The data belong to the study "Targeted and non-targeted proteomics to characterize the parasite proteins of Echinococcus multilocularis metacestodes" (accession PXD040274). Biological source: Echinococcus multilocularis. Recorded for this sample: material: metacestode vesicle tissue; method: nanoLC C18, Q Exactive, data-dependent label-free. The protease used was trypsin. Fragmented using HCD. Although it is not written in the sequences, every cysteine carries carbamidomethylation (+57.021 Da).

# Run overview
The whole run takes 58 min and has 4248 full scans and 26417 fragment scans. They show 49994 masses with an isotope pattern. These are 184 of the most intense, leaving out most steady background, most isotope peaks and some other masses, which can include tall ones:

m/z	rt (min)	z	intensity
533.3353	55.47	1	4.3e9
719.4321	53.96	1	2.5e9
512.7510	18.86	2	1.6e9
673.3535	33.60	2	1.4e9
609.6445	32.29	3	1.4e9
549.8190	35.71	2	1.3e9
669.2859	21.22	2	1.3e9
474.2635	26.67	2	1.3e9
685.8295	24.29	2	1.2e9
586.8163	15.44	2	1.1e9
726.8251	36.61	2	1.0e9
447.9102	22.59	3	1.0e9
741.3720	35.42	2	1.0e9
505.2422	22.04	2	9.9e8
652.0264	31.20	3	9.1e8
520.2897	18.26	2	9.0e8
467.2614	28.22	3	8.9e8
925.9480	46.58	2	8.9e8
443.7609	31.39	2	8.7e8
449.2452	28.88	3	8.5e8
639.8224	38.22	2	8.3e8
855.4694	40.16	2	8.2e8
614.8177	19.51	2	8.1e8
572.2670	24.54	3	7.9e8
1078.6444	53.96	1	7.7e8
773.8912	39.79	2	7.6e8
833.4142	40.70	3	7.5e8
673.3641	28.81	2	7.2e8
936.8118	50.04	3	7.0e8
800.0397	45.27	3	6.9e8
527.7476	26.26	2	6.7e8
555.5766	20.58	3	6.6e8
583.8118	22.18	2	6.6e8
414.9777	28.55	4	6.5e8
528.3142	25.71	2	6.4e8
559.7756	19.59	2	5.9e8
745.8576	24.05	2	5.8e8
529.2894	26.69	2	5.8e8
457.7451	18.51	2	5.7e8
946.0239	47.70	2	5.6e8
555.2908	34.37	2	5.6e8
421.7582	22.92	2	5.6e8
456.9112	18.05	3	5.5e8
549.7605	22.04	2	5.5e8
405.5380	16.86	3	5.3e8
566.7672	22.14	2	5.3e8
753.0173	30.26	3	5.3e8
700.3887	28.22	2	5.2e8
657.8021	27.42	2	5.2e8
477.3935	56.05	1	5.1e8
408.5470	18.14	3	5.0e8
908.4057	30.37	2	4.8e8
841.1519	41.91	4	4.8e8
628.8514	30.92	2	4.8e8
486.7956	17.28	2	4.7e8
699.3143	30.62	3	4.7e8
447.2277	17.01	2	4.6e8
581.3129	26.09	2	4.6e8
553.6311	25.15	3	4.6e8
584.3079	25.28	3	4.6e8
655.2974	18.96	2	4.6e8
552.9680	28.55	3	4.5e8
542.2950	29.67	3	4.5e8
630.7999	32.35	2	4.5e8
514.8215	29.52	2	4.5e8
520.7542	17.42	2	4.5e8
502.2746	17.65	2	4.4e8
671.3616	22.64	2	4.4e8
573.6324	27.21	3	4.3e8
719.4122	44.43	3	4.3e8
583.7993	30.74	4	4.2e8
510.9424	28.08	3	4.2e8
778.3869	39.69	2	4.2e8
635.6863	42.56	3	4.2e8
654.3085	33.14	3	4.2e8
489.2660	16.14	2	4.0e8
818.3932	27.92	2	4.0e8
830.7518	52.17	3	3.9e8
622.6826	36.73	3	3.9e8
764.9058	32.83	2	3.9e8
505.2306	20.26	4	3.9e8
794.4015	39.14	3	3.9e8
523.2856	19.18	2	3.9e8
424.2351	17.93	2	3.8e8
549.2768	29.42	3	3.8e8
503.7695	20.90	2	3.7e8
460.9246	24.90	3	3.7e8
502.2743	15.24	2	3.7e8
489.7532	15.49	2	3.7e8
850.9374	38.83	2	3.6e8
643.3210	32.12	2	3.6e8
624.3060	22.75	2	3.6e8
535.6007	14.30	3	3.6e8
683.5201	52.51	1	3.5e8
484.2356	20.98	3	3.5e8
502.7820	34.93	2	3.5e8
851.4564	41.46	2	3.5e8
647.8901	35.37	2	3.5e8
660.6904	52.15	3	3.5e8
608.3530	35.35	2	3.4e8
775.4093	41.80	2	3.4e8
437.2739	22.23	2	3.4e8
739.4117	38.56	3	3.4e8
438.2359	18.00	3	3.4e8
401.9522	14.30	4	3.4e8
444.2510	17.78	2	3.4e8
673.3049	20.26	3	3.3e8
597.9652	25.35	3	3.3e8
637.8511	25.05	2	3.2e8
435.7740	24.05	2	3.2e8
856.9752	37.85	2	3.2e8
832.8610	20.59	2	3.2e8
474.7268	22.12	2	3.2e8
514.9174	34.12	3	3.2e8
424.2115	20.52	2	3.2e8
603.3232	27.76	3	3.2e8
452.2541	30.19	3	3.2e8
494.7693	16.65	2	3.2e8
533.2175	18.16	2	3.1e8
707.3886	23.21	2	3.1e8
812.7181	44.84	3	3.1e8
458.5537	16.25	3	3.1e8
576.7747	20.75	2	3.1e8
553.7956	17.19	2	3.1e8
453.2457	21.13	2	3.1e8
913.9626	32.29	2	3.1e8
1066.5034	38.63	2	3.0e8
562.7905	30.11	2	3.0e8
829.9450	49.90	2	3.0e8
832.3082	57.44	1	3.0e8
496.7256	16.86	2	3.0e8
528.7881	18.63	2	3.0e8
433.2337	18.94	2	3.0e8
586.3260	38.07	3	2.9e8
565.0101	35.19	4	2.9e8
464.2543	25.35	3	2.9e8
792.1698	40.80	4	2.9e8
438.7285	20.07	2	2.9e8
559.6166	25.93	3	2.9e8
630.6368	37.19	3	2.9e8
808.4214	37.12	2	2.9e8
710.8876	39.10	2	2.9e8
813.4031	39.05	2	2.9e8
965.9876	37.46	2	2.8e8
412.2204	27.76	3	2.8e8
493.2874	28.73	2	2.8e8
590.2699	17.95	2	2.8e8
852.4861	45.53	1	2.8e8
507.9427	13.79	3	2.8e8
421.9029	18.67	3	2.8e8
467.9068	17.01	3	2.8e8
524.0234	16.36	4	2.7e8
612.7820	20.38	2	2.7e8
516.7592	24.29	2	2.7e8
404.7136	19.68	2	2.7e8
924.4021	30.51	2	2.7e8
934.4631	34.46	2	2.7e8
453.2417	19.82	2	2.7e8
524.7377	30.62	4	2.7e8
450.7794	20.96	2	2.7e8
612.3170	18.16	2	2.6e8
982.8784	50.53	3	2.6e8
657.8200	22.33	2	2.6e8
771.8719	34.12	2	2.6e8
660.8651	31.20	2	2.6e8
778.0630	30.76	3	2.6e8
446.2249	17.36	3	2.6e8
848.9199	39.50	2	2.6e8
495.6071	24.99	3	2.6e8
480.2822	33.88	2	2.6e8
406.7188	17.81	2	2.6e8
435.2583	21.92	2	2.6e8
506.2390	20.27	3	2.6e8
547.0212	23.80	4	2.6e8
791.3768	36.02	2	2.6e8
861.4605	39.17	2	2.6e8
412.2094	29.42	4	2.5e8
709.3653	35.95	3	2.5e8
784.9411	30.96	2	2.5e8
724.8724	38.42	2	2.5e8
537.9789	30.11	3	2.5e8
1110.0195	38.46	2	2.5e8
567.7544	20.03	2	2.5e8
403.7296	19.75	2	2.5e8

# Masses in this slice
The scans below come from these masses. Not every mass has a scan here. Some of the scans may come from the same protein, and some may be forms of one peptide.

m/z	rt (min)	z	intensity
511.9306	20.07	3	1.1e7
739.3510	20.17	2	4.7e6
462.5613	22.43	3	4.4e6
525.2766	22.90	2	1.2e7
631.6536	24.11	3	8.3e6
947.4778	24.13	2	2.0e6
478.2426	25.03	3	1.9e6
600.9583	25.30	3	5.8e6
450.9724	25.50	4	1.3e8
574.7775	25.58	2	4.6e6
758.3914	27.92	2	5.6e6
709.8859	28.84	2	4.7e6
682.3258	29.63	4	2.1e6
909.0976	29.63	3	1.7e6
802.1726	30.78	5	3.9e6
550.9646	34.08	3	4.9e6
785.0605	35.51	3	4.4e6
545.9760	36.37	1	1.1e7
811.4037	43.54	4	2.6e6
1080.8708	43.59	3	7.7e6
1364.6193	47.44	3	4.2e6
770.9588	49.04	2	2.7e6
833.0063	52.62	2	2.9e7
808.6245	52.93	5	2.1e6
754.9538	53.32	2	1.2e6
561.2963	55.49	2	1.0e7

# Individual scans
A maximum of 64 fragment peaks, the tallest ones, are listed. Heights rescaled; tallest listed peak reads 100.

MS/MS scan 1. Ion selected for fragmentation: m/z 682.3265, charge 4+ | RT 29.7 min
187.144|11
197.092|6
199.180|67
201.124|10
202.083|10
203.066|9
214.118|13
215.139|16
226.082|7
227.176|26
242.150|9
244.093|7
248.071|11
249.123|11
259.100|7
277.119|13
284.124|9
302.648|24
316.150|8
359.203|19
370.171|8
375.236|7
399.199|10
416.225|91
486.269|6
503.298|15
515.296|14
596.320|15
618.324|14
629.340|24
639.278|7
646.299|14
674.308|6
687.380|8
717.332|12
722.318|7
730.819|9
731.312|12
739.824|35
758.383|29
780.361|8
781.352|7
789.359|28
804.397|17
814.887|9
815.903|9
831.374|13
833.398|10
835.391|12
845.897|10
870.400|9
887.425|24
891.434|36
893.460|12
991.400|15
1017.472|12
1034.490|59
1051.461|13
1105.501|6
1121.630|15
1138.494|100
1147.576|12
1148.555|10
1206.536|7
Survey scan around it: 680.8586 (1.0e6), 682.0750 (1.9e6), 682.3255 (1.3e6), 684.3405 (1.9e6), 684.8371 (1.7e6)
Fragment annotation: {"y3 +PSR": 359.203, "y4 +G": 416.225, "y5 +V": 515.296, "y6 +N": 629.340, "y7 +E": 758.383, "y8 +E": 887.425, "y9 +F": 1034.490, "y10 +I": 1147.576, "b6": 687.380, "b12²⁺": 639.278, "b14²⁺ +SN": 739.824, "b15²⁺ +V": 789.359, "b16²⁺ +I": 845.897, "b20²⁺": 1105.501, "y4-NH3": 399.199, "y8-NH3": 870.400, "y9-NH3": 1017.472, "b14-H2O²⁺": 730.819, "b14-NH3²⁺": 731.312, "b15-H2O²⁺": 780.361, "int PDA": 284.124}
Peptide: KKPDAFASDSDDSNVIFEENVGPSR with an M+2 precursor
Chance of being right: 90%
From: Talin 2 (EmuJ_001166200, A0A068XTY4)

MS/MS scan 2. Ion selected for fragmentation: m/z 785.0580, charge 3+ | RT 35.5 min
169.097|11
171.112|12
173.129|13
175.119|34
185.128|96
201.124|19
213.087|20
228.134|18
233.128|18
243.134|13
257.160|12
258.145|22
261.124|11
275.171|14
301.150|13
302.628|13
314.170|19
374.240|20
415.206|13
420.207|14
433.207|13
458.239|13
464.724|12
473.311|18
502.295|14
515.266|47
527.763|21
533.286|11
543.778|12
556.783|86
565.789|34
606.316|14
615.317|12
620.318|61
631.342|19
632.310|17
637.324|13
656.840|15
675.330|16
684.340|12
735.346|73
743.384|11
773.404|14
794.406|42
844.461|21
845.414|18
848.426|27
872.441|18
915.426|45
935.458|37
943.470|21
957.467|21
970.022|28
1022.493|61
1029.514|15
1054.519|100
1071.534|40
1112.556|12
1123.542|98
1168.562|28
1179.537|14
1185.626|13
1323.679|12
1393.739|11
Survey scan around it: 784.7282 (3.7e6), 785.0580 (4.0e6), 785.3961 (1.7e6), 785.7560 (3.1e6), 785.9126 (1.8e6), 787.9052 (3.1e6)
Fragment annotation: {"y1 +R": 175.119, "y3 +MN": 420.207, "y4 +L": 533.286, "y5 +S": 620.318, "y6 +D": 735.346, "y7 +L": 848.426, "y8 +S": 935.458, "y9 +S": 1022.493, "y10 +T": 1123.542, "b2 +AL": 185.128, "b7": 773.404, "b9²⁺ +AA": 458.239, "b10 +N": 1029.514, "b10²⁺": 515.266, "b11²⁺ +T": 565.789, "b12²⁺ +V": 615.317, "b11-H2O": 1112.556, "b11-H2O²⁺": 556.783, "b12-H2O²⁺": 606.316, "b13-H2O²⁺": 656.840, "int LS-CO": 173.129, "int LS": 201.124, "int NL": 228.134}
Peptide: ALSNLHHAANTVTSSLDSLMNR with an M+1 precursor
Chance of being right: 90%
From: Talin 2 (EmuJ_001166200, A0A068XTY4)

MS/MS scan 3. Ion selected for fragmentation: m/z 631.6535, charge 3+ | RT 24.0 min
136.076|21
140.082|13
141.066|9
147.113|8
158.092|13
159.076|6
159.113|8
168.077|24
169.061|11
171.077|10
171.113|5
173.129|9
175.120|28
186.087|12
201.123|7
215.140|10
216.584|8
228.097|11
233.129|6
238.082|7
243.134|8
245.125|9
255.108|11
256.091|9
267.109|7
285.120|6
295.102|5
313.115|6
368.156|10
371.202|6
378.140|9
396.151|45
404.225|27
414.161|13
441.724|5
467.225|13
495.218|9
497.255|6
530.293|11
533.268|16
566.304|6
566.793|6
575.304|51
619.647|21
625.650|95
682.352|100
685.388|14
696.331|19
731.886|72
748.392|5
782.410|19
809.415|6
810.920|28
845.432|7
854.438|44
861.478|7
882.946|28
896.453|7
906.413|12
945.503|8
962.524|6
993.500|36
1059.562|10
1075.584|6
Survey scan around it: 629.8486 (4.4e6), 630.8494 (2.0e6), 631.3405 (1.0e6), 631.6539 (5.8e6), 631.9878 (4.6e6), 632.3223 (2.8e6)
Fragment annotation: {"y1 +R": 175.120, "y4 +AAS": 404.225, "y5 +E": 533.268, "y6 +Y": 696.331, "y7 +L": 809.415, "y8 +S": 896.453, "y9 +P": 993.500, "y9²⁺": 497.255, "y10²⁺ +R": 575.304, "y12²⁺ +VD": 682.352, "y13²⁺ +V": 731.886, "y14²⁺ +T": 782.410, "y15²⁺ +G": 810.920, "y16²⁺ +S": 854.438, "y17²⁺ +G": 882.946, "b2 +QG": 186.087, "y10-H2O²⁺": 566.304, "y10-NH3²⁺": 566.793, "y16-H2O²⁺": 845.432, "b2-H2O": 168.077, "b2-NH3": 169.061, "b3-H2O": 255.108, "b3-NH3": 256.091, "b4-NH3": 313.115, "b5-NH3": 414.161, "b9-H2O²⁺": 441.724, "a2": 158.092, "a3": 245.125, "precursor-H2O³⁺": 625.650, "int GT-H2O": 141.066, "int GT": 159.076, "int TV-CO": 173.129, "int TV": 201.123, "int VDR": 371.202, "immonium Y": 136.076}
Peptide: QGSGTVVDRPSLYEAASR
Chance of being right: 99%
From: Talin 2 (EmuJ_001166200, A0A068XTY4)

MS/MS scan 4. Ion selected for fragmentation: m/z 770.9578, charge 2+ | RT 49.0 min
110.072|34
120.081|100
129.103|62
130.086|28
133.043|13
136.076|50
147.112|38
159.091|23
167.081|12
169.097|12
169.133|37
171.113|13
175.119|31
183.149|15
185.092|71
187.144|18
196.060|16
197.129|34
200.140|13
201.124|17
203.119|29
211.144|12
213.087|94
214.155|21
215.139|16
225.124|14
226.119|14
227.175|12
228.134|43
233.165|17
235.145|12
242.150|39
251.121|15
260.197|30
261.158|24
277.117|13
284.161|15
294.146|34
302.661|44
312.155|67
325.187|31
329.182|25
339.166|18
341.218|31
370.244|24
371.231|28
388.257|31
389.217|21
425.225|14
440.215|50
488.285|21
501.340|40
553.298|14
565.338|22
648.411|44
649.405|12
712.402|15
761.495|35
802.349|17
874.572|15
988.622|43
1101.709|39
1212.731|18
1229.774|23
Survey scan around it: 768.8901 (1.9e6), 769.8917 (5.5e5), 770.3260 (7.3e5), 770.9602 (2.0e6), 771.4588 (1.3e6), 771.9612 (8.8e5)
Fragment annotation: {"y1 +K": 147.112, "y2 +L": 260.197, "y3 +Q": 388.257, "y4 +I": 501.340, "y5 +F": 648.411, "y6 +L": 761.495, "y7 +L": 874.572, "y8 +N": 988.622, "y9 +L": 1101.709, "y10 +Q": 1229.774, "b2 +DP": 213.087, "b3 +V": 312.155, "b4 +Q": 440.215, "b5 +L": 553.298, "y1-H2O": 129.103, "y1-NH3": 130.086, "y3-H2O": 370.244, "y3-NH3": 371.231, "y10-NH3": 1212.731, "b3-H2O": 294.146, "a2": 185.092, "a3": 284.161, "int PV-CO": 169.133, "int PV": 197.129, "int VQ-CO": 200.140, "int QL-CO": 214.155, "int LL": 227.175, "int VQ": 228.134, "int LF-CO": 233.165, "int QL": 242.150, "int LF": 261.158, "int PVQ": 325.187, "int VQL": 341.218, "int FIQ": 389.217, "int NLLF": 488.285, "immonium F": 120.081}
Peptide: DPVQLNLLFIQLK
Chance of being right: 99%
From: Talin 2 (EmuJ_001166200, A0A068XTY4)

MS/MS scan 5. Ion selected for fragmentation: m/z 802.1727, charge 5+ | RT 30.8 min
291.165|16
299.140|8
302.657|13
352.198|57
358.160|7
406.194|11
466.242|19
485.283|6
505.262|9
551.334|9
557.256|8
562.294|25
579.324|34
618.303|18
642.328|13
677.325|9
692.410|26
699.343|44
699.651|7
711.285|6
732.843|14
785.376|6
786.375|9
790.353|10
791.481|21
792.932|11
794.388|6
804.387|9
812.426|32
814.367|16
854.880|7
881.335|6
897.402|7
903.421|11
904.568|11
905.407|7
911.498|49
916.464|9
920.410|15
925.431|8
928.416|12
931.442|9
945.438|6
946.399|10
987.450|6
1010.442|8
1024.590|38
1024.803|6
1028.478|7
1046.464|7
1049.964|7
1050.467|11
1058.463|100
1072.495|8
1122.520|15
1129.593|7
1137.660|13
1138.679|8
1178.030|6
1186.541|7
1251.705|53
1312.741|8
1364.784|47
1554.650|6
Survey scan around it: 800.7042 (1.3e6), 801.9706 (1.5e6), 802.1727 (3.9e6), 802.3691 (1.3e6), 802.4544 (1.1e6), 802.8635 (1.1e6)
Fragment annotation: {"y5": 562.294, "y6 +D": 677.325, "y11²⁺": 618.303, "y13²⁺ +ND": 732.843, "y14²⁺ +D": 790.353, "y15²⁺ +E": 854.880, "y16²⁺ +F": 928.416, "y18²⁺ +PY": 1058.463, "y19²⁺ +K": 1122.520, "y20²⁺ +Q": 1186.541, "y24³⁺": 925.431, "y26³⁺ +DA": 987.450, "b3 +IDE": 358.160, "b8": 916.464, "y18-NH3²⁺": 1049.964, "y20-NH3²⁺": 1178.030, "b7-H2O": 785.376, "b7-H2O+i": 786.375, "y18-NH3²⁺+i": 1050.467}
Peptide: IDESTKEIQDASDSLQKPYFEDNDTVSRDDSATQR with an M+3 precursor
Chance of being right: 85%
From: Talin 2 (EmuJ_001166200, A0A068XTY4)

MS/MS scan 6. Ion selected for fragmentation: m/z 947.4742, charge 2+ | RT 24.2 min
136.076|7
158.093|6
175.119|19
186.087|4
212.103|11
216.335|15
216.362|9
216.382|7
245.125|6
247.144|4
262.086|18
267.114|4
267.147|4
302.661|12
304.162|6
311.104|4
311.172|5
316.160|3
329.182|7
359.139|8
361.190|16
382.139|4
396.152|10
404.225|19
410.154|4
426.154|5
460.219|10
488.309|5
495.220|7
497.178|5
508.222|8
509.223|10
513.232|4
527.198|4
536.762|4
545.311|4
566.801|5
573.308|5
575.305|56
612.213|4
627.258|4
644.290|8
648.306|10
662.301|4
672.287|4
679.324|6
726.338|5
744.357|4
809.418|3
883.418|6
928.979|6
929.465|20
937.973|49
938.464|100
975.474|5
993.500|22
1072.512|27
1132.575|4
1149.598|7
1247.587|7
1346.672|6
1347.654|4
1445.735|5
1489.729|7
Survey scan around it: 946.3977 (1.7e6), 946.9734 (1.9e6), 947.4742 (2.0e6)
Fragment annotation: {"y1 +R": 175.119, "y4 +AAS": 404.225, "y7 +LYE": 809.418, "y9 +PS": 993.500, "y10 +R": 1149.598, "y10²⁺": 575.305, "b2 +QG": 186.087, "b8": 744.357, "b14": 1489.729, "y3-NH3": 316.160, "y10-NH3": 1132.575, "y12-NH3": 1346.672, "y13-NH3": 1445.735, "b6-NH3": 513.232, "b8-H2O": 726.338, "a2": 158.093, "a3": 245.125, "precursor-H2O²⁺": 937.973, "precursor-NH3²⁺": 938.464, "immonium Y": 136.076}
Peptide: QGSGTVVDRPSLYEAASR with an M+1 precursor
Chance of being right: 90%
From: Talin 2 (EmuJ_001166200, A0A068XTY4)

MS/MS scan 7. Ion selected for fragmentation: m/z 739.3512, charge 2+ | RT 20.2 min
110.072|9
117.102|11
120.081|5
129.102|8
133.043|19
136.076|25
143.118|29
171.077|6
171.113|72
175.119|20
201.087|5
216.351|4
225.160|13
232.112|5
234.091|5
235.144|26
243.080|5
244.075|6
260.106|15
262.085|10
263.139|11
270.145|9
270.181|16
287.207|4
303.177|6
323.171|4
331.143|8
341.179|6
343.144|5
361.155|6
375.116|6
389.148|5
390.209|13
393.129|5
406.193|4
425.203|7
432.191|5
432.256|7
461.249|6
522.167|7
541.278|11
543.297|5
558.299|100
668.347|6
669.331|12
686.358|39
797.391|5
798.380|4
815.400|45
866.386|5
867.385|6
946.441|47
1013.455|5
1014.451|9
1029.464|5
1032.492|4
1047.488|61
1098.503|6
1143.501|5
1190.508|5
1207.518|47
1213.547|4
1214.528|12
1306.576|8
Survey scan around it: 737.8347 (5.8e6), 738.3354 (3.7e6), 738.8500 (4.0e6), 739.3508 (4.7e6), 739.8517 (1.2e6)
Fragment annotation: {"y1 +R": 175.119, "y2 +Q": 303.177, "y3 +S": 390.209, "y4 +A": 461.249, "y5 +P": 558.299, "y6 +Q": 686.358, "y7 +E": 815.400, "y8 +M": 946.441, "y9 +T": 1047.488, "y10 +C": 1207.518, "y11 +V": 1306.576, "b2 +VA": 171.113, "b3 +V": 270.181, "y5-NH3": 541.278, "y6-H2O": 668.347, "y6-NH3": 669.331, "y7-H2O": 797.391, "y7-NH3": 798.380, "a2": 143.118, "int VC-CO": 232.112, "int CT-CO": 234.091, "int CT-H2O": 244.075, "int VC": 260.106, "int CT": 262.085, "int AVC": 331.143, "int VCT-H2O": 343.144, "int VCT": 361.155, "int MEQ": 389.148, "int AVCT": 432.191, "int CTME": 522.167, "immonium C(cam)": 133.043}
Peptide: VAVCTMEQPASQR with an M+1 precursor
Chance of being right: 99%
From: Talin 2 (EmuJ_001166200, A0A068XTY4)

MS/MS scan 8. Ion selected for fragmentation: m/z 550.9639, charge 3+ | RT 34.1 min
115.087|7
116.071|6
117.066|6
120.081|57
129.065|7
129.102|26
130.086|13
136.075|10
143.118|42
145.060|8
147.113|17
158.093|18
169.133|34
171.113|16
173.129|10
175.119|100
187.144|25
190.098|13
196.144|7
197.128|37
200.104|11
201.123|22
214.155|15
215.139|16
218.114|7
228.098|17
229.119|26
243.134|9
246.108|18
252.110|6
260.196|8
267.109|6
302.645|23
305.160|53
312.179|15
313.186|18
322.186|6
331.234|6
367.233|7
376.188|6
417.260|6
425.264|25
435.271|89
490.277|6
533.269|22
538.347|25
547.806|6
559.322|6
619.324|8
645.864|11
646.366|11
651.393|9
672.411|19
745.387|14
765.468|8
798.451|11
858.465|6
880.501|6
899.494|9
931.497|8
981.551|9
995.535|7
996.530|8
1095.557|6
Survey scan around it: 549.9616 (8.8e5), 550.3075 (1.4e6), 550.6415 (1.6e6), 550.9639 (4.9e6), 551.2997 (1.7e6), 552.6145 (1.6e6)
Fragment annotation: {"y1 +R": 175.119, "y2 +H": 312.179, "y3 +L": 425.264, "y4 +L": 538.347, "y6 +NL": 765.468, "y7 +D": 880.501, "y8 +T": 981.551, "y1-NH3": 158.093, "a2": 214.155}
Peptide: QLGIEETDNLLLHR
Chance of being right: 99%
From: Talin 2 (EmuJ_001166200, A0A068XTY4)

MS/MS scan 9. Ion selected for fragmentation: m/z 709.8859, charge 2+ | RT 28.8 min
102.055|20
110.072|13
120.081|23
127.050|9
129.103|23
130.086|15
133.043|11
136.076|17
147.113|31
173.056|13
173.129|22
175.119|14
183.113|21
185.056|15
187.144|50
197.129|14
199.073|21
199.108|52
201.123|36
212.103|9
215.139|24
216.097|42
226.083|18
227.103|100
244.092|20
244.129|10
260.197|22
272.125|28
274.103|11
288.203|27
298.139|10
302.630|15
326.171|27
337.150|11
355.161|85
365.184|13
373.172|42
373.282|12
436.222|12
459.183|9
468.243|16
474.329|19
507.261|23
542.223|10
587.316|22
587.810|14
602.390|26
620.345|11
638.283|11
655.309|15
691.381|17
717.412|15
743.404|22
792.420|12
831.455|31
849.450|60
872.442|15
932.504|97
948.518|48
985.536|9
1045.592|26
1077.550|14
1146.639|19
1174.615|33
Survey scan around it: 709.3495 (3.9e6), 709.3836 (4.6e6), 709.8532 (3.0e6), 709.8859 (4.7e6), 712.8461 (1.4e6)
Fragment annotation: {"y1 +K": 147.113, "y2 +L": 260.197, "y3 +I": 373.282, "y4 +T": 474.329, "y6 +GA": 602.390, "y7 +D": 717.412, "y8 +N": 831.455, "y9 +T": 932.504, "y10 +I": 1045.592, "y11 +T": 1146.639, "b2 +GD": 173.056, "b3 +V": 272.125, "b4 +T": 373.172, "y1-H2O": 129.103, "y1-NH3": 130.086, "b4-H2O": 355.161, "b5-H2O": 468.243, "a3": 244.129}
Peptide: GDVTITNDGATILK with an M+1 precursor
Chance of being right: 90%
From: T-complex protein 1 subunit alpha (EmuJ_000826700, A0A068YEM2)
Likely also present: NEPEVGTAIAASMK [z=2] - b2 244.092, y3 365.184, y4 436.222, y5 507.261, y6 620.345, y7 691.381, y9 849.450, y10 948.518, y12 1174.615

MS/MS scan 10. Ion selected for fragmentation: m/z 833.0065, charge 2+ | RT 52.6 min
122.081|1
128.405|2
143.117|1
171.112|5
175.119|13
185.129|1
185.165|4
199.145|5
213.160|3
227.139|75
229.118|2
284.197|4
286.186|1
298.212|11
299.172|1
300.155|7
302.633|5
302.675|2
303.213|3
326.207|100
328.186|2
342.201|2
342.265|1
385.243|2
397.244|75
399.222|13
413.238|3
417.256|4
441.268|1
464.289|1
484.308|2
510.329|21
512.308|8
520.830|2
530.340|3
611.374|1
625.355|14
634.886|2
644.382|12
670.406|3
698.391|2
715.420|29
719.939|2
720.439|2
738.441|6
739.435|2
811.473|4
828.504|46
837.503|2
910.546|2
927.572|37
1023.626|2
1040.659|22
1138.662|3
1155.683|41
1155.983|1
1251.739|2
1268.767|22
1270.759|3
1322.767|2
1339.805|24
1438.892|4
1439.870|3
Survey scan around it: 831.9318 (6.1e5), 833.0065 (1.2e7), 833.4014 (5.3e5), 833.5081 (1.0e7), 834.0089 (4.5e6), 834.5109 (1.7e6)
Fragment annotation: {"y1 +R": 175.119, "y2 +K": 303.213, "y3 +N": 417.256, "y4 +L": 530.340, "y5 +N": 644.382, "y6 +A": 715.420, "y7 +I": 828.504, "y8 +V": 927.572, "y8²⁺": 464.289, "y9 +L": 1040.659, "y9²⁺": 520.830, "y10 +D": 1155.683, "y11 +L": 1268.767, "y11²⁺": 634.886, "y12 +A": 1339.805, "y12²⁺": 670.406, "y13²⁺ +V": 719.939, "b2 +(+42.01)-AI": 227.139, "b3 +V": 326.207, "b4 +A": 397.244, "b5 +L": 510.329, "b6 +D": 625.355, "b7 +L": 738.441, "b8 +V": 837.503, "y2-NH3": 286.186, "y6-NH3": 698.391, "y7-NH3": 811.473, "y8-NH3": 910.546, "y9-NH3": 1023.626, "y10-NH3": 1138.662, "y11-NH3": 1251.739, "y12-NH3": 1322.767, "a2": 199.145, "a3": 298.212, "int VA-CO": 143.117, "int VA": 171.112, "int AL": 185.129, "int IV-CO": 185.165, "int IV": 213.160, "int LD": 229.118, "int IVA": 284.197, "int IAN": 299.172, "int ALD": 300.155, "int DLV": 328.186, "int LDL": 342.201, "int VALD": 399.222, "int ALDL": 413.238, "int LDLV": 441.268, "y13²⁺+i": 720.439}
Peptide: (+42.01)-AIVALDLVIANLNKR
Chance of being right: 99%
From: Talin 2 (EmuJ_001166200, A0A068XTY4)

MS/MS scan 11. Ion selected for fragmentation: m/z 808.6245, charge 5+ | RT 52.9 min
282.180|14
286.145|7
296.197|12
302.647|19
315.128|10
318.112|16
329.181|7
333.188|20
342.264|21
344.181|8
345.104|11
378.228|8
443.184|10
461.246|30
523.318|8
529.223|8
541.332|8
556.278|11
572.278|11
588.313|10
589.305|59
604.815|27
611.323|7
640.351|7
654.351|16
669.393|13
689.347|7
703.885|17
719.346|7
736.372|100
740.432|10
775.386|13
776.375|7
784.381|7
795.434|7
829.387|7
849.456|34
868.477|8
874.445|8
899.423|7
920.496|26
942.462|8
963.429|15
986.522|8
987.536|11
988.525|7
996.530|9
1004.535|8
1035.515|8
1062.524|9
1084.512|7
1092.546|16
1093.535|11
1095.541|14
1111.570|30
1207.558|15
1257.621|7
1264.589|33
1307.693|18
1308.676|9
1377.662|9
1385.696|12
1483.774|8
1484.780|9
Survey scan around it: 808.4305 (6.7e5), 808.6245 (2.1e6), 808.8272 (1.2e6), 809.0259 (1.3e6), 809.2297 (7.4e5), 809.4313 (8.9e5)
Fragment annotation: {"y3 +ASR": 333.188, "y4 +Q": 461.246, "y5 +Q": 589.305, "y6 +F": 736.372, "y7 +L": 849.456, "y8 +A": 920.496, "y9 +D": 1035.515, "y10 +G": 1092.546, "y11 +D": 1207.558, "y12 +G": 1264.589, "y13 +L": 1377.662, "y13²⁺": 689.347, "b6": 541.332, "b7 +Q": 669.393, "b8 +A": 740.432, "b9 +Q": 868.477, "b11 +QD": 1111.570, "b13 +PV": 1307.693, "y5-NH3": 572.278, "y6-NH3": 719.346, "b6-H2O": 523.318, "int PVV": 296.197, "int GEQ": 315.128, "int SIQ": 329.181, "int GDGD": 345.104}
Peptide: LVAGSIQAQQDPVVLSLLGAGEQLMAALGDGDALFQQASR with an M+1 precursor
Chance of being right: 85%
From: Talin 2 (EmuJ_001166200, A0A068XTY4)

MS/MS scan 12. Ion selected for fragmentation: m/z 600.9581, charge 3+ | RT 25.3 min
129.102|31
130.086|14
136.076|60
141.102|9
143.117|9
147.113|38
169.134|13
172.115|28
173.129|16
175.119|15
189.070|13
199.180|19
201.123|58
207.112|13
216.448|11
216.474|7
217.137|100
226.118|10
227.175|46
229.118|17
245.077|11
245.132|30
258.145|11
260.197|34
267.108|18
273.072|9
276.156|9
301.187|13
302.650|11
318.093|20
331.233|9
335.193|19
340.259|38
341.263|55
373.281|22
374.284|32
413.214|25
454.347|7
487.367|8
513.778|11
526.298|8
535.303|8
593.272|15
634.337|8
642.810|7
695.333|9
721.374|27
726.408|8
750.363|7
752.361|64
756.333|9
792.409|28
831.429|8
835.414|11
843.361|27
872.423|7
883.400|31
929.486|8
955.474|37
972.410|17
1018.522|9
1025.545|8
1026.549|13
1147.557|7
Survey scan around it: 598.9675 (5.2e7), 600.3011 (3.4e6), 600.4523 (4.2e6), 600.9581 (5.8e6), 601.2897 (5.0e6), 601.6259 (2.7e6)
Fragment annotation: {"y1 +K": 147.113, "y2 +E": 276.156, "y3 +H": 413.214, "y3²⁺": 207.112, "y4 +I": 526.298, "y6 +SL": 726.408, "y8 +EY": 1018.522, "y9 +E": 1147.557, "y10²⁺ +H": 642.810, "y12²⁺ +TN": 750.363, "y14²⁺ +GI": 835.414, "b2 +MG": 189.070, "y1-H2O": 129.102, "y1-NH3": 130.086, "y2-H2O": 258.145, "immonium Y": 136.076}
Peptide: MGITNHEEYSLIHEK
Chance of being right: 99%
From: Talin 2 (EmuJ_001166200, A0A068XTY4)

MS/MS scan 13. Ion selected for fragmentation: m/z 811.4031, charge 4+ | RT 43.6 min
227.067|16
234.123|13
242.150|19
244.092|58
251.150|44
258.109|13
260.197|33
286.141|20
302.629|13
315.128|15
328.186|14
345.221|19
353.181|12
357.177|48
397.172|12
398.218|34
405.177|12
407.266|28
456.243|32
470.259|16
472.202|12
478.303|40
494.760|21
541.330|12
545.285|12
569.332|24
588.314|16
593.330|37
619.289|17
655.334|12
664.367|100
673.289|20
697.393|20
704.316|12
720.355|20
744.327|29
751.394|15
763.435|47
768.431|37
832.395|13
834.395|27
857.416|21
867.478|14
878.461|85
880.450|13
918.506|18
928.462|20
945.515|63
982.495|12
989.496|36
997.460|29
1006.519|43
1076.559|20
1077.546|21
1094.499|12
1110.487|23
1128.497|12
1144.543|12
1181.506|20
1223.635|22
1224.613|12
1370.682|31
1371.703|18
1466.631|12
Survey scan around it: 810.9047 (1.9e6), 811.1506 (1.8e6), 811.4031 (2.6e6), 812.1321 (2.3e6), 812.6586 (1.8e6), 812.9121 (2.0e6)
Fragment annotation: {"y2 +LK": 260.197, "y3 +F": 407.266, "y4 +A": 478.303, "y5 +D": 593.330, "y6 +A": 664.367, "y7 +V": 763.435, "y8 +D": 878.461, "y9 +Q": 1006.519, "y10 +A": 1077.546, "b3 +VLD": 328.186, "b4 +Q": 456.243, "b5 +L": 569.332, "b6 +Q": 697.393, "b7 +A": 768.431, "b8 +V": 867.478, "b19²⁺": 989.496, "y9-H2O²⁺": 494.760, "b7-NH3": 751.394, "int QL": 242.150, "int DQ": 244.092, "int HI": 251.150, "int ADA": 258.109, "int AVD": 286.141, "int AQD": 315.128, "int LDQ": 357.177, "int ADAF": 405.177, "int LDQL": 470.259}
Peptide: VLDQLQAVDAGDESQGHITNAAQDVADAFLK with an M+3 precursor
Chance of being right: 85%
Lower-ranked matches: VLDQLQAVDAGDESQ(+0.98)GHITNAAQDVADAFLK with an M+2 precursor, 5%
From: Talin 2 (EmuJ_001166200, A0A068XTY4)

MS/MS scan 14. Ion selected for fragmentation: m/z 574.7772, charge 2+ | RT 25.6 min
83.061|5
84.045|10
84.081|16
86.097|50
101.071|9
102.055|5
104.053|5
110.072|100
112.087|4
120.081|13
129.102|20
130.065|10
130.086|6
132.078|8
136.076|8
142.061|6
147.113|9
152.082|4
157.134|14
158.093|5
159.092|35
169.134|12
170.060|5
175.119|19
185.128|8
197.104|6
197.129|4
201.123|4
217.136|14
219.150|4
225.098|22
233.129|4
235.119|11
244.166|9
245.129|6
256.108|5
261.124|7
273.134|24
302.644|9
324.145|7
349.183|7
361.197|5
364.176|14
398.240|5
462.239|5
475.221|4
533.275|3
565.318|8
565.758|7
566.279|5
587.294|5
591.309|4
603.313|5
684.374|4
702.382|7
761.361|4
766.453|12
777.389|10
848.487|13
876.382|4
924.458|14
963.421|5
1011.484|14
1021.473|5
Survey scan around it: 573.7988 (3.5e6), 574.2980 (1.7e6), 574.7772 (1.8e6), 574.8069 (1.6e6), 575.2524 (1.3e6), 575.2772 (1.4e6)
Fragment annotation: {"y1 +R": 175.119, "y3 +SS": 349.183, "y5 +LE": 591.309, "y6 +W": 777.389, "y7 +F": 924.458, "y8 +S": 1011.484, "b2 +HS": 225.098, "y1-NH3": 158.093, "a2": 197.104, "immonium E-H2O": 84.045, "immonium L/I": 86.097, "immonium E": 102.055, "immonium H": 110.072, "immonium R-NH3": 112.087, "immonium F": 120.081, "immonium W": 159.092}
Peptide: HSFWLESSR
Chance of being right: 99%
From: Talin 2 (EmuJ_001166200, A0A068XTY4)
Likely also present: WSDSSPEWR [z=2] - y2 361.197, y4 587.294, y6 761.361, y7 876.382, y8 963.421

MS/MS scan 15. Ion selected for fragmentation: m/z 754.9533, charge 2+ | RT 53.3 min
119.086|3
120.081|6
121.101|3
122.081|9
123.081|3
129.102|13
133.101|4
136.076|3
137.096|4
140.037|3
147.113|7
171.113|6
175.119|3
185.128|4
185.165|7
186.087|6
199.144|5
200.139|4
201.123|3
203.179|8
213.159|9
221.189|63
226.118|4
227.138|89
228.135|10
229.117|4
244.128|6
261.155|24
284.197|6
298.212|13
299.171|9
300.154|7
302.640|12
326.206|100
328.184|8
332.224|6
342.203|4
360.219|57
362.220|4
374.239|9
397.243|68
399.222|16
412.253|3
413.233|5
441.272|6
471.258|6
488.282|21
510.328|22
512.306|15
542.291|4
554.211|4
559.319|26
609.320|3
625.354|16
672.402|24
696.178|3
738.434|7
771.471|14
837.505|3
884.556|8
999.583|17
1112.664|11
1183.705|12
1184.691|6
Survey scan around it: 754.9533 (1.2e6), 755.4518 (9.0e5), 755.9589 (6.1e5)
Compared with scan 10, the neutral mass is about 156.11 Da lighter. The peaks in common include scan 10's b2, b3, b4, b5, b6, b7 and b8. Moved by the same mass: scan 10's y3 to 261.155 (y2 here), y4 to 374.239 (y3 here), y5 to 488.282 (y4 here), y6 to 559.319 (y5 here), y7 to 672.402 (y6 here).
Fragment annotation: {"y1 +K": 147.113, "y2 +N": 261.155, "y3 +L": 374.239, "y4 +N": 488.282, "y5 +A": 559.319, "y6 +I": 672.402, "y7 +V": 771.471, "y8 +L": 884.556, "y9 +D": 999.583, "y10 +L": 1112.664, "y11 +A": 1183.705, "b2 +(+42.01)-AI": 227.138, "b3 +V": 326.206, "b4 +A": 397.243, "b5 +L": 510.328, "b6 +D": 625.354, "b7 +L": 738.434, "b8 +V": 837.505, "y1-H2O": 129.102, "y2-NH3": 244.128, "y4-NH3": 471.258, "y5-NH3": 542.291, "a2": 199.144, "a3": 298.212, "int VA": 171.113, "int AL": 185.128, "int IV-CO": 185.165, "int AN": 186.087, "int NL-CO": 200.139, "int LD-CO": 201.123, "int IV": 213.159, "int NL": 228.135, "int LD": 229.117, "int IVA": 284.197, "int IAN": 299.171, "int ALD": 300.154, "int DLV": 328.184, "int LDL": 342.203, "int VALD": 399.222, "int IANL": 412.253, "int LDLV": 441.272}
Peptide: (+42.01)-AIVALDLVIANLNK
Chance of being right: 99%
From: Talin 2 (EmuJ_001166200, A0A068XTY4)

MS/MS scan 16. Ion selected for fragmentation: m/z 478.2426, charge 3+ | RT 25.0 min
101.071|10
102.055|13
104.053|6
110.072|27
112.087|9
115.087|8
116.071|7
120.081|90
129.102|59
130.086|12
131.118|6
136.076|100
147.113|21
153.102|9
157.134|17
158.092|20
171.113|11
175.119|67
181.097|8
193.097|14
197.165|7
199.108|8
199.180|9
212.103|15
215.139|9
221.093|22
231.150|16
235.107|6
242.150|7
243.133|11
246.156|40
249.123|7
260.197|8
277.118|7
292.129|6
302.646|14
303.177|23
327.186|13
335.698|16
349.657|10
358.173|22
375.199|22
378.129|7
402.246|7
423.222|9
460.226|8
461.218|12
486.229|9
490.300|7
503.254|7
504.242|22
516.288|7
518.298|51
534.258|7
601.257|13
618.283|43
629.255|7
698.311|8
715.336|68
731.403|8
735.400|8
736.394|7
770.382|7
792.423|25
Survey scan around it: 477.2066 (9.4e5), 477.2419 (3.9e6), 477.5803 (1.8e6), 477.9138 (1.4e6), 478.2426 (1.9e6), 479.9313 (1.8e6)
Fragment annotation: {"y1 +R": 175.119, "y2 +A": 246.156, "y3 +G": 303.177, "y4 +V": 402.246, "y5 +N": 516.288, "y1-NH3": 158.092, "immonium Q": 101.071, "immonium R-NH3": 112.087, "immonium F": 120.081, "immonium Y": 136.076}
Peptide: KYFFSDQNVGAR with an M+1 precursor
Chance of being right: 70%
From: Talin 2 (EmuJ_001166200, A0A068XTY4), if the peptide is right

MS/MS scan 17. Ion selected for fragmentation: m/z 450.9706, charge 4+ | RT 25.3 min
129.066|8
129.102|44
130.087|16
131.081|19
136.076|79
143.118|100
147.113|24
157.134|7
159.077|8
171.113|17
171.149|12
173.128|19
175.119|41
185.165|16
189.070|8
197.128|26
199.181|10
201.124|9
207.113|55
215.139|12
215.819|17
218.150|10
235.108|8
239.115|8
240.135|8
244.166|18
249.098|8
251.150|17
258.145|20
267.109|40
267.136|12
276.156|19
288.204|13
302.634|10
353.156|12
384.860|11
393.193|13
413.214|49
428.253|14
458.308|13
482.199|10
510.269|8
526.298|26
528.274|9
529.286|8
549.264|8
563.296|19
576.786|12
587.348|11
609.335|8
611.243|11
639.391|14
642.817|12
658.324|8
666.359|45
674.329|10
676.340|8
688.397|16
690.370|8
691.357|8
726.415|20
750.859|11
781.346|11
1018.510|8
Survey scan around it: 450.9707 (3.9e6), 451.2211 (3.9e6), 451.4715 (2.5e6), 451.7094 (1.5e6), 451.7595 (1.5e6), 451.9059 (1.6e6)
Same neutral mass as scan 12, in a different charge state and at about the same time. Shared peaks include scan 12's y1, y2, y3, y3²⁺, y4, y6, y8 and y10²⁺.
Fragment annotation: {"y1 +K": 147.113, "y2 +E": 276.156, "y3 +H": 413.214, "y3²⁺": 207.113, "y4 +I": 526.298, "y5 +L": 639.391, "y6 +S": 726.415, "y8 +EY": 1018.510, "y10²⁺ +HE": 642.817, "b2 +MG": 189.070, "y1-H2O": 129.102, "y1-NH3": 130.087, "y2-H2O": 258.145, "int TNH": 353.156, "int TNHE": 482.199, "immonium Y": 136.076}
Peptide: MGITNHEEYSLIHEK
Chance of being right: 99%
From: Talin 2 (EmuJ_001166200, A0A068XTY4)

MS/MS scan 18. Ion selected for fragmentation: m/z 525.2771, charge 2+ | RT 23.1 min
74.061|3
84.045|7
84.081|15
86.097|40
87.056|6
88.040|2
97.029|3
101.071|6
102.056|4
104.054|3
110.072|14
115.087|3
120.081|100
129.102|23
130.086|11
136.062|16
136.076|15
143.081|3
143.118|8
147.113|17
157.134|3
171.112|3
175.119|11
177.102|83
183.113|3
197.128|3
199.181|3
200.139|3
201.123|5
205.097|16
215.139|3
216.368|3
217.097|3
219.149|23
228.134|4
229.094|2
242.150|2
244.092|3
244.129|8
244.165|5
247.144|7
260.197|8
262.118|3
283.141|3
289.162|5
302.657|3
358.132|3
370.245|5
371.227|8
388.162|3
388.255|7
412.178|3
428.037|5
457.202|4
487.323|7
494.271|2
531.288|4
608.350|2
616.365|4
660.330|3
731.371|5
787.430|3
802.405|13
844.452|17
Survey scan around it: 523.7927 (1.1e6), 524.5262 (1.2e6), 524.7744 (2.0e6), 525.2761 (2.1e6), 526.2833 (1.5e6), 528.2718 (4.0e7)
Fragment annotation: {"y1 +K": 147.113, "y2 +L": 260.197, "y3 +Q": 388.255, "y4 +V": 487.323, "y5 +E": 616.365, "y7 +GN": 787.430, "y8 +G": 844.452, "b2 +GF": 205.097, "b3 +G": 262.118, "y1-H2O": 129.102, "y1-NH3": 130.086, "y3-H2O": 370.245, "y3-NH3": 371.227, "a2": 177.102, "int VQ-CO": 200.139, "int VQ": 228.134, "int GGN": 229.094, "int QL": 242.150, "int NE": 244.092, "immonium E-H2O": 84.045, "immonium K-NH3": 84.081, "immonium L/I": 86.097, "immonium N": 87.056, "immonium Q": 101.071, "immonium E": 102.056, "immonium F": 120.081}
Peptide: GFGGNEVQLK with an M+1 precursor
Chance of being right: 99%
From: Talin 2 (EmuJ_001166200, A0A068XTY4)

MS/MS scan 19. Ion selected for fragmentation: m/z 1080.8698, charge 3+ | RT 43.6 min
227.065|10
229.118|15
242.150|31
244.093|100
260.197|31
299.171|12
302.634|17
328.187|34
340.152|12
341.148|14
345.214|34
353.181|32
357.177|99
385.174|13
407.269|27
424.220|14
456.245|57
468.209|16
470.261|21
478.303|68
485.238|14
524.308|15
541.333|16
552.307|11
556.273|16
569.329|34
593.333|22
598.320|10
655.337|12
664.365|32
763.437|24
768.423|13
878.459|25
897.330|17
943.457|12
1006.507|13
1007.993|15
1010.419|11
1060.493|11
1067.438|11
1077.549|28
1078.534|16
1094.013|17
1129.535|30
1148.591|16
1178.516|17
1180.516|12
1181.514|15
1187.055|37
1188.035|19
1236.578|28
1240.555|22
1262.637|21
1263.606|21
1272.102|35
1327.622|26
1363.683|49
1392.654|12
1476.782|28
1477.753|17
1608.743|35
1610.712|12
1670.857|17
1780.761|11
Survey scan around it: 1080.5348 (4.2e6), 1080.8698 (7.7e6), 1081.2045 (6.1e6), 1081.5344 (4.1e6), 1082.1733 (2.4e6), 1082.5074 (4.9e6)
Fragment annotation: {"y2 +LK": 260.197, "y3 +F": 407.269, "y4 +A": 478.303, "y5 +D": 593.333, "y6 +A": 664.365, "y7 +V": 763.437, "y8 +D": 878.459, "y9 +Q": 1006.507, "y10 +A": 1077.549, "y11 +A": 1148.591, "y12 +N": 1262.637, "y13 +T": 1363.683, "y14 +I": 1476.782, "y16 +GH": 1670.857, "y18²⁺ +SQ": 943.457, "y19²⁺ +E": 1007.993, "y21²⁺ +GD": 1094.013, "y22²⁺ +A": 1129.535, "y23²⁺ +D": 1187.055, "y24²⁺ +V": 1236.578, "y25²⁺ +A": 1272.102, "y27²⁺ +LQ": 1392.654, "b3 +VLD": 328.187, "b4 +Q": 456.245, "b5 +L": 569.329, "b7 +QA": 768.423, "y25-NH3²⁺": 1263.606, "y26-NH3²⁺": 1327.622, "b5-NH3": 552.307, "b16-H2O": 1608.743, "a5": 541.333, "int LD": 229.118, "int QL": 242.150, "int DQ": 244.093, "int QAV": 299.171, "int LDQ": 357.177, "int LDQL": 470.261, "int DQLQ": 485.238}
Peptide: VLDQLQAVDAGDESQGHITNAAQDVADAFLK with an M+1 precursor
Chance of being right: 99%
From: Talin 2 (EmuJ_001166200, A0A068XTY4)

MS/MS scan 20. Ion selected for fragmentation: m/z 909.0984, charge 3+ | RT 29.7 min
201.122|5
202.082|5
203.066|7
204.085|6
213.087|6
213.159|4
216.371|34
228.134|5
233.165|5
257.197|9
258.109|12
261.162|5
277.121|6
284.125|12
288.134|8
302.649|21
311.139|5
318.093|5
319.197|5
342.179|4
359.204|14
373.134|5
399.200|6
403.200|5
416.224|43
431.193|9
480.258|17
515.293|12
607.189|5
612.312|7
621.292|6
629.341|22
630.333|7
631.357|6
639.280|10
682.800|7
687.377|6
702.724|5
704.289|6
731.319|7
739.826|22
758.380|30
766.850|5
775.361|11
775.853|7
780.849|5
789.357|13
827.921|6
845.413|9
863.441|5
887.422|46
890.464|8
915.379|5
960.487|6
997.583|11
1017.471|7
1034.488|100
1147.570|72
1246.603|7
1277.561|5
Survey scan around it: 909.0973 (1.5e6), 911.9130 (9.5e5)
Fragment annotation: {"y3 +PSR": 359.204, "y4 +G": 416.224, "y5 +V": 515.293, "y6 +N": 629.341, "y7 +E": 758.380, "y8 +E": 887.422, "y9 +F": 1034.488, "y10 +I": 1147.570, "b2 +KK": 257.197, "b6": 687.377, "b9 +ASD": 960.487, "b12 +SDD": 1277.561, "b12²⁺": 639.280, "b13²⁺ +S": 682.800, "b14²⁺ +N": 739.826, "b15²⁺ +V": 789.357, "y3-NH3": 342.179, "y4-NH3": 399.200, "y6-NH3": 612.312, "y9-NH3": 1017.471, "b14-NH3²⁺": 731.319, "b15-NH3²⁺": 780.849, "int SN": 202.082, "int SD": 203.066, "int PD": 213.087, "int VI": 213.159, "int PDA": 284.125, "int DSD": 318.093, "int EEN": 373.134, "int PDAF": 431.193}
Peptide: KKPDAFASDSDDSNVIFEENVGPSR with an M+1 precursor
Chance of being right: 99%
From: Talin 2 (EmuJ_001166200, A0A068XTY4)

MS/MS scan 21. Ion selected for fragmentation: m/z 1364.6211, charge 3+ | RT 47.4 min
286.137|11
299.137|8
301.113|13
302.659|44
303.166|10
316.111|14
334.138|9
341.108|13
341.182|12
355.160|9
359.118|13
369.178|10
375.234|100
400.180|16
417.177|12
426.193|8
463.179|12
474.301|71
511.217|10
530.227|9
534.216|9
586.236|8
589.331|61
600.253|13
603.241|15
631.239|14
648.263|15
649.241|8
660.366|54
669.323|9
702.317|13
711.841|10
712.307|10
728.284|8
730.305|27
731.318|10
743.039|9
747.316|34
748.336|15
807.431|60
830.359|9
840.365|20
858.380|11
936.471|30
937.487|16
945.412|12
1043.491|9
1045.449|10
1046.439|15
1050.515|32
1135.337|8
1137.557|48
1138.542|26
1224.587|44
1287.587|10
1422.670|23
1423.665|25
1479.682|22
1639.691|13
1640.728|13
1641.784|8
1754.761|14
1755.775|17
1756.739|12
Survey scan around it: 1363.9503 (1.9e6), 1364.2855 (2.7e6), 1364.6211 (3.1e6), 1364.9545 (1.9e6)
Fragment annotation: none made
Peptide: unknown

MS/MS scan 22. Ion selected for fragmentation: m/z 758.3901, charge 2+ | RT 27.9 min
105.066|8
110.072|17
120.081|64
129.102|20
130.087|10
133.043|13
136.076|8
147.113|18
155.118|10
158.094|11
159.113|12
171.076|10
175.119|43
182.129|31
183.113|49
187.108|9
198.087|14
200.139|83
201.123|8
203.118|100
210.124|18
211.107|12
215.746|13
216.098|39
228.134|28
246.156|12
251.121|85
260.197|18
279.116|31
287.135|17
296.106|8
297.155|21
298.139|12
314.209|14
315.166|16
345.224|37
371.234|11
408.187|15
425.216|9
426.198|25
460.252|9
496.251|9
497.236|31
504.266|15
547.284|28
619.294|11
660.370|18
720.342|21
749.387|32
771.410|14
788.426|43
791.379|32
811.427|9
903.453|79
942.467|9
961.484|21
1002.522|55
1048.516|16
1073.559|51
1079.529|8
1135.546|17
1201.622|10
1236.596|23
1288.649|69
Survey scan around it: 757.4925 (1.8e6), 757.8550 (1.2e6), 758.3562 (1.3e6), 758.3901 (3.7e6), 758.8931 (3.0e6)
Fragment annotation: {"y1 +R": 175.119, "y2 +A": 246.156, "y3 +V": 345.224, "y4 +D": 460.252, "y5 +S": 547.284, "y6 +L": 660.370, "y7 +Q": 788.426, "y8 +D": 903.453, "y9 +V": 1002.522, "y10 +A": 1073.559, "y11 +Q": 1201.622, "y12 +S": 1288.649, "b2 +QV": 228.134, "b3 +S": 315.166, "y1-NH3": 158.094, "b2-H2O": 210.124, "b2-NH3": 211.107, "b3-H2O": 297.155, "b3-NH3": 298.139, "b4-H2O": 425.216, "b4-NH3": 426.198, "b5-H2O": 496.251, "b5-NH3": 497.236, "a2": 200.139, "precursor-H2O²⁺": 749.387, "int VS-CO": 159.113, "int LS-H2O": 183.113, "int VS": 187.108, "int SQ-H2O": 198.087, "int LS": 201.123, "int SQ": 216.098, "int SQA": 287.135}
Peptide: QVSQAVDQLSDVAR
Chance of being right: 99%
From: Talin 2 (EmuJ_001166200, A0A068XTY4)
Likely also present: FMTSSGLATDDEIK [z=2] - y1 147.113, y2 260.197, b2 279.116, y4 504.266, y5 619.294, y6 720.342, y7 791.379, y9 961.484, y10 1048.516, y11 1135.546, y12 1236.596

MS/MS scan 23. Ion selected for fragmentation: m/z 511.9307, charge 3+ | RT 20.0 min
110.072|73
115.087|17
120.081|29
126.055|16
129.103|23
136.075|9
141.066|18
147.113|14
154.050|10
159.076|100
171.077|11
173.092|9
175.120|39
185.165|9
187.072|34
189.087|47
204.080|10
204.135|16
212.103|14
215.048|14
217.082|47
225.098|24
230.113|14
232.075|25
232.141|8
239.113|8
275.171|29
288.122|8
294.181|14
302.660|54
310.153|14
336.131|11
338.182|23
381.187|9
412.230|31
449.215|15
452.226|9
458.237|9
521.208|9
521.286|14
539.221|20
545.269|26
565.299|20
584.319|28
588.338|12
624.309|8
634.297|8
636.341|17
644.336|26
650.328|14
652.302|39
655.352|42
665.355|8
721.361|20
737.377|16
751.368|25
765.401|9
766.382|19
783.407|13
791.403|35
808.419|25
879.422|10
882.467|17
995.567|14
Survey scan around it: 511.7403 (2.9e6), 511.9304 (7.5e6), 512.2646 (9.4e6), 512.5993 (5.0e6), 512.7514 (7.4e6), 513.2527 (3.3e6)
Fragment annotation: {"y1 +K": 147.113, "y2 +G": 204.135, "y3 +A": 275.171, "y4 +H": 412.230, "y6 +AT": 584.319, "y7 +A": 655.352, "y8 +Q": 783.407, "y9 +V": 882.467, "y10 +L": 995.567, "b2 +DA": 187.072, "b5 +QSH": 539.221, "b6 +L": 652.302, "b7 +V": 751.368, "b8 +Q": 879.422, "y1-H2O": 129.103, "y8-H2O": 765.401, "y8-NH3": 766.382, "y13-H2O²⁺": 665.355, "b5-H2O": 521.208, "b6-H2O": 634.297, "a2": 159.076, "a6": 624.309, "int AT": 173.092, "int SH": 225.098, "int TH": 239.113, "int ATH": 310.153, "int SHL": 338.182, "int AATH": 381.187, "immonium H": 110.072}
Peptide: DAQSHLVQAATHAGK
Chance of being right: 99%
From: Talin 2 (EmuJ_001166200, A0A068XTY4)

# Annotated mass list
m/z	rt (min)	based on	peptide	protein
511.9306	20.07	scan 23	DAQSHLVQAATHAGK	Talin 2 (A0A068XTY4)
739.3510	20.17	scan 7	VAVCTMEQPASQR with an M+1 precursor	Talin 2 (A0A068XTY4)
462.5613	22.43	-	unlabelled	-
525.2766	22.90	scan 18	GFGGNEVQLK with an M+1 precursor	Talin 2 (A0A068XTY4)
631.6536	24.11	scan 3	QGSGTVVDRPSLYEAASR	Talin 2 (A0A068XTY4)
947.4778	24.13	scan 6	QGSGTVVDRPSLYEAASR with an M+1 precursor	Talin 2 (A0A068XTY4)
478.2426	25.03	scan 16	KYFFSDQNVGAR with an M+1 precursor (uncertain)	Talin 2 (A0A068XTY4), if the peptide is right
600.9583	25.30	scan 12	MGITNHEEYSLIHEK	Talin 2 (A0A068XTY4)
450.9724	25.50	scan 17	MGITNHEEYSLIHEK	Talin 2 (A0A068XTY4)
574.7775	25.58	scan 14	HSFWLESSR	Talin 2 (A0A068XTY4)
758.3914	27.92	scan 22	QVSQAVDQLSDVAR	Talin 2 (A0A068XTY4)
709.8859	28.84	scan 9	GDVTITNDGATILK with an M+1 precursor	T-complex protein 1 subunit alpha (A0A068YEM2)
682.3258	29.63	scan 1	KKPDAFASDSDDSNVIFEENVGPSR with an M+2 precursor	Talin 2 (A0A068XTY4)
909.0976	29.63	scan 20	KKPDAFASDSDDSNVIFEENVGPSR with an M+1 precursor	Talin 2 (A0A068XTY4)
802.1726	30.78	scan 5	IDESTKEIQDASDSLQKPYFEDNDTVSRDDSATQR with an M+3 precursor	Talin 2 (A0A068XTY4)
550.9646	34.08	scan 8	QLGIEETDNLLLHR	Talin 2 (A0A068XTY4)
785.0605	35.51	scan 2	ALSNLHHAANTVTSSLDSLMNR with an M+1 precursor	Talin 2 (A0A068XTY4)
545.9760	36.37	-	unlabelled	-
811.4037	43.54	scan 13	VLDQLQAVDAGDESQGHITNAAQDVADAFLK with an M+3 precursor	Talin 2 (A0A068XTY4)
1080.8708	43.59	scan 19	VLDQLQAVDAGDESQGHITNAAQDVADAFLK with an M+1 precursor	Talin 2 (A0A068XTY4)
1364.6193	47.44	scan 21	unlabelled	-
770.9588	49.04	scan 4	DPVQLNLLFIQLK	Talin 2 (A0A068XTY4)
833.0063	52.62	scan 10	(+42.01)-AIVALDLVIANLNKR	Talin 2 (A0A068XTY4)
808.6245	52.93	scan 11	LVAGSIQAQQDPVVLSLLGAGEQLMAALGDGDALFQQASR with an M+1 precursor	Talin 2 (A0A068XTY4)
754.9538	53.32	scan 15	(+42.01)-AIVALDLVIANLNK	Talin 2 (A0A068XTY4)
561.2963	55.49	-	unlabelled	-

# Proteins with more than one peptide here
- Scans 1, 2, 3, 4, 5, 6, 7, 8, 10, 11, 12, 13, 14, 15, 17, 18, 19, 20, 22 and 23: 16 peptides of Talin 2 (EmuJ_001166200, A0A068XTY4). These scans cover residues 2-16, 56-64, 117-131, 174-187, 200-212, 398-422, 491-500, 513-547, 627-657, 670-687, 807-821, 832-844, 852-865 and 887-948 of its 3006 residues. Scan 16 may belong here too.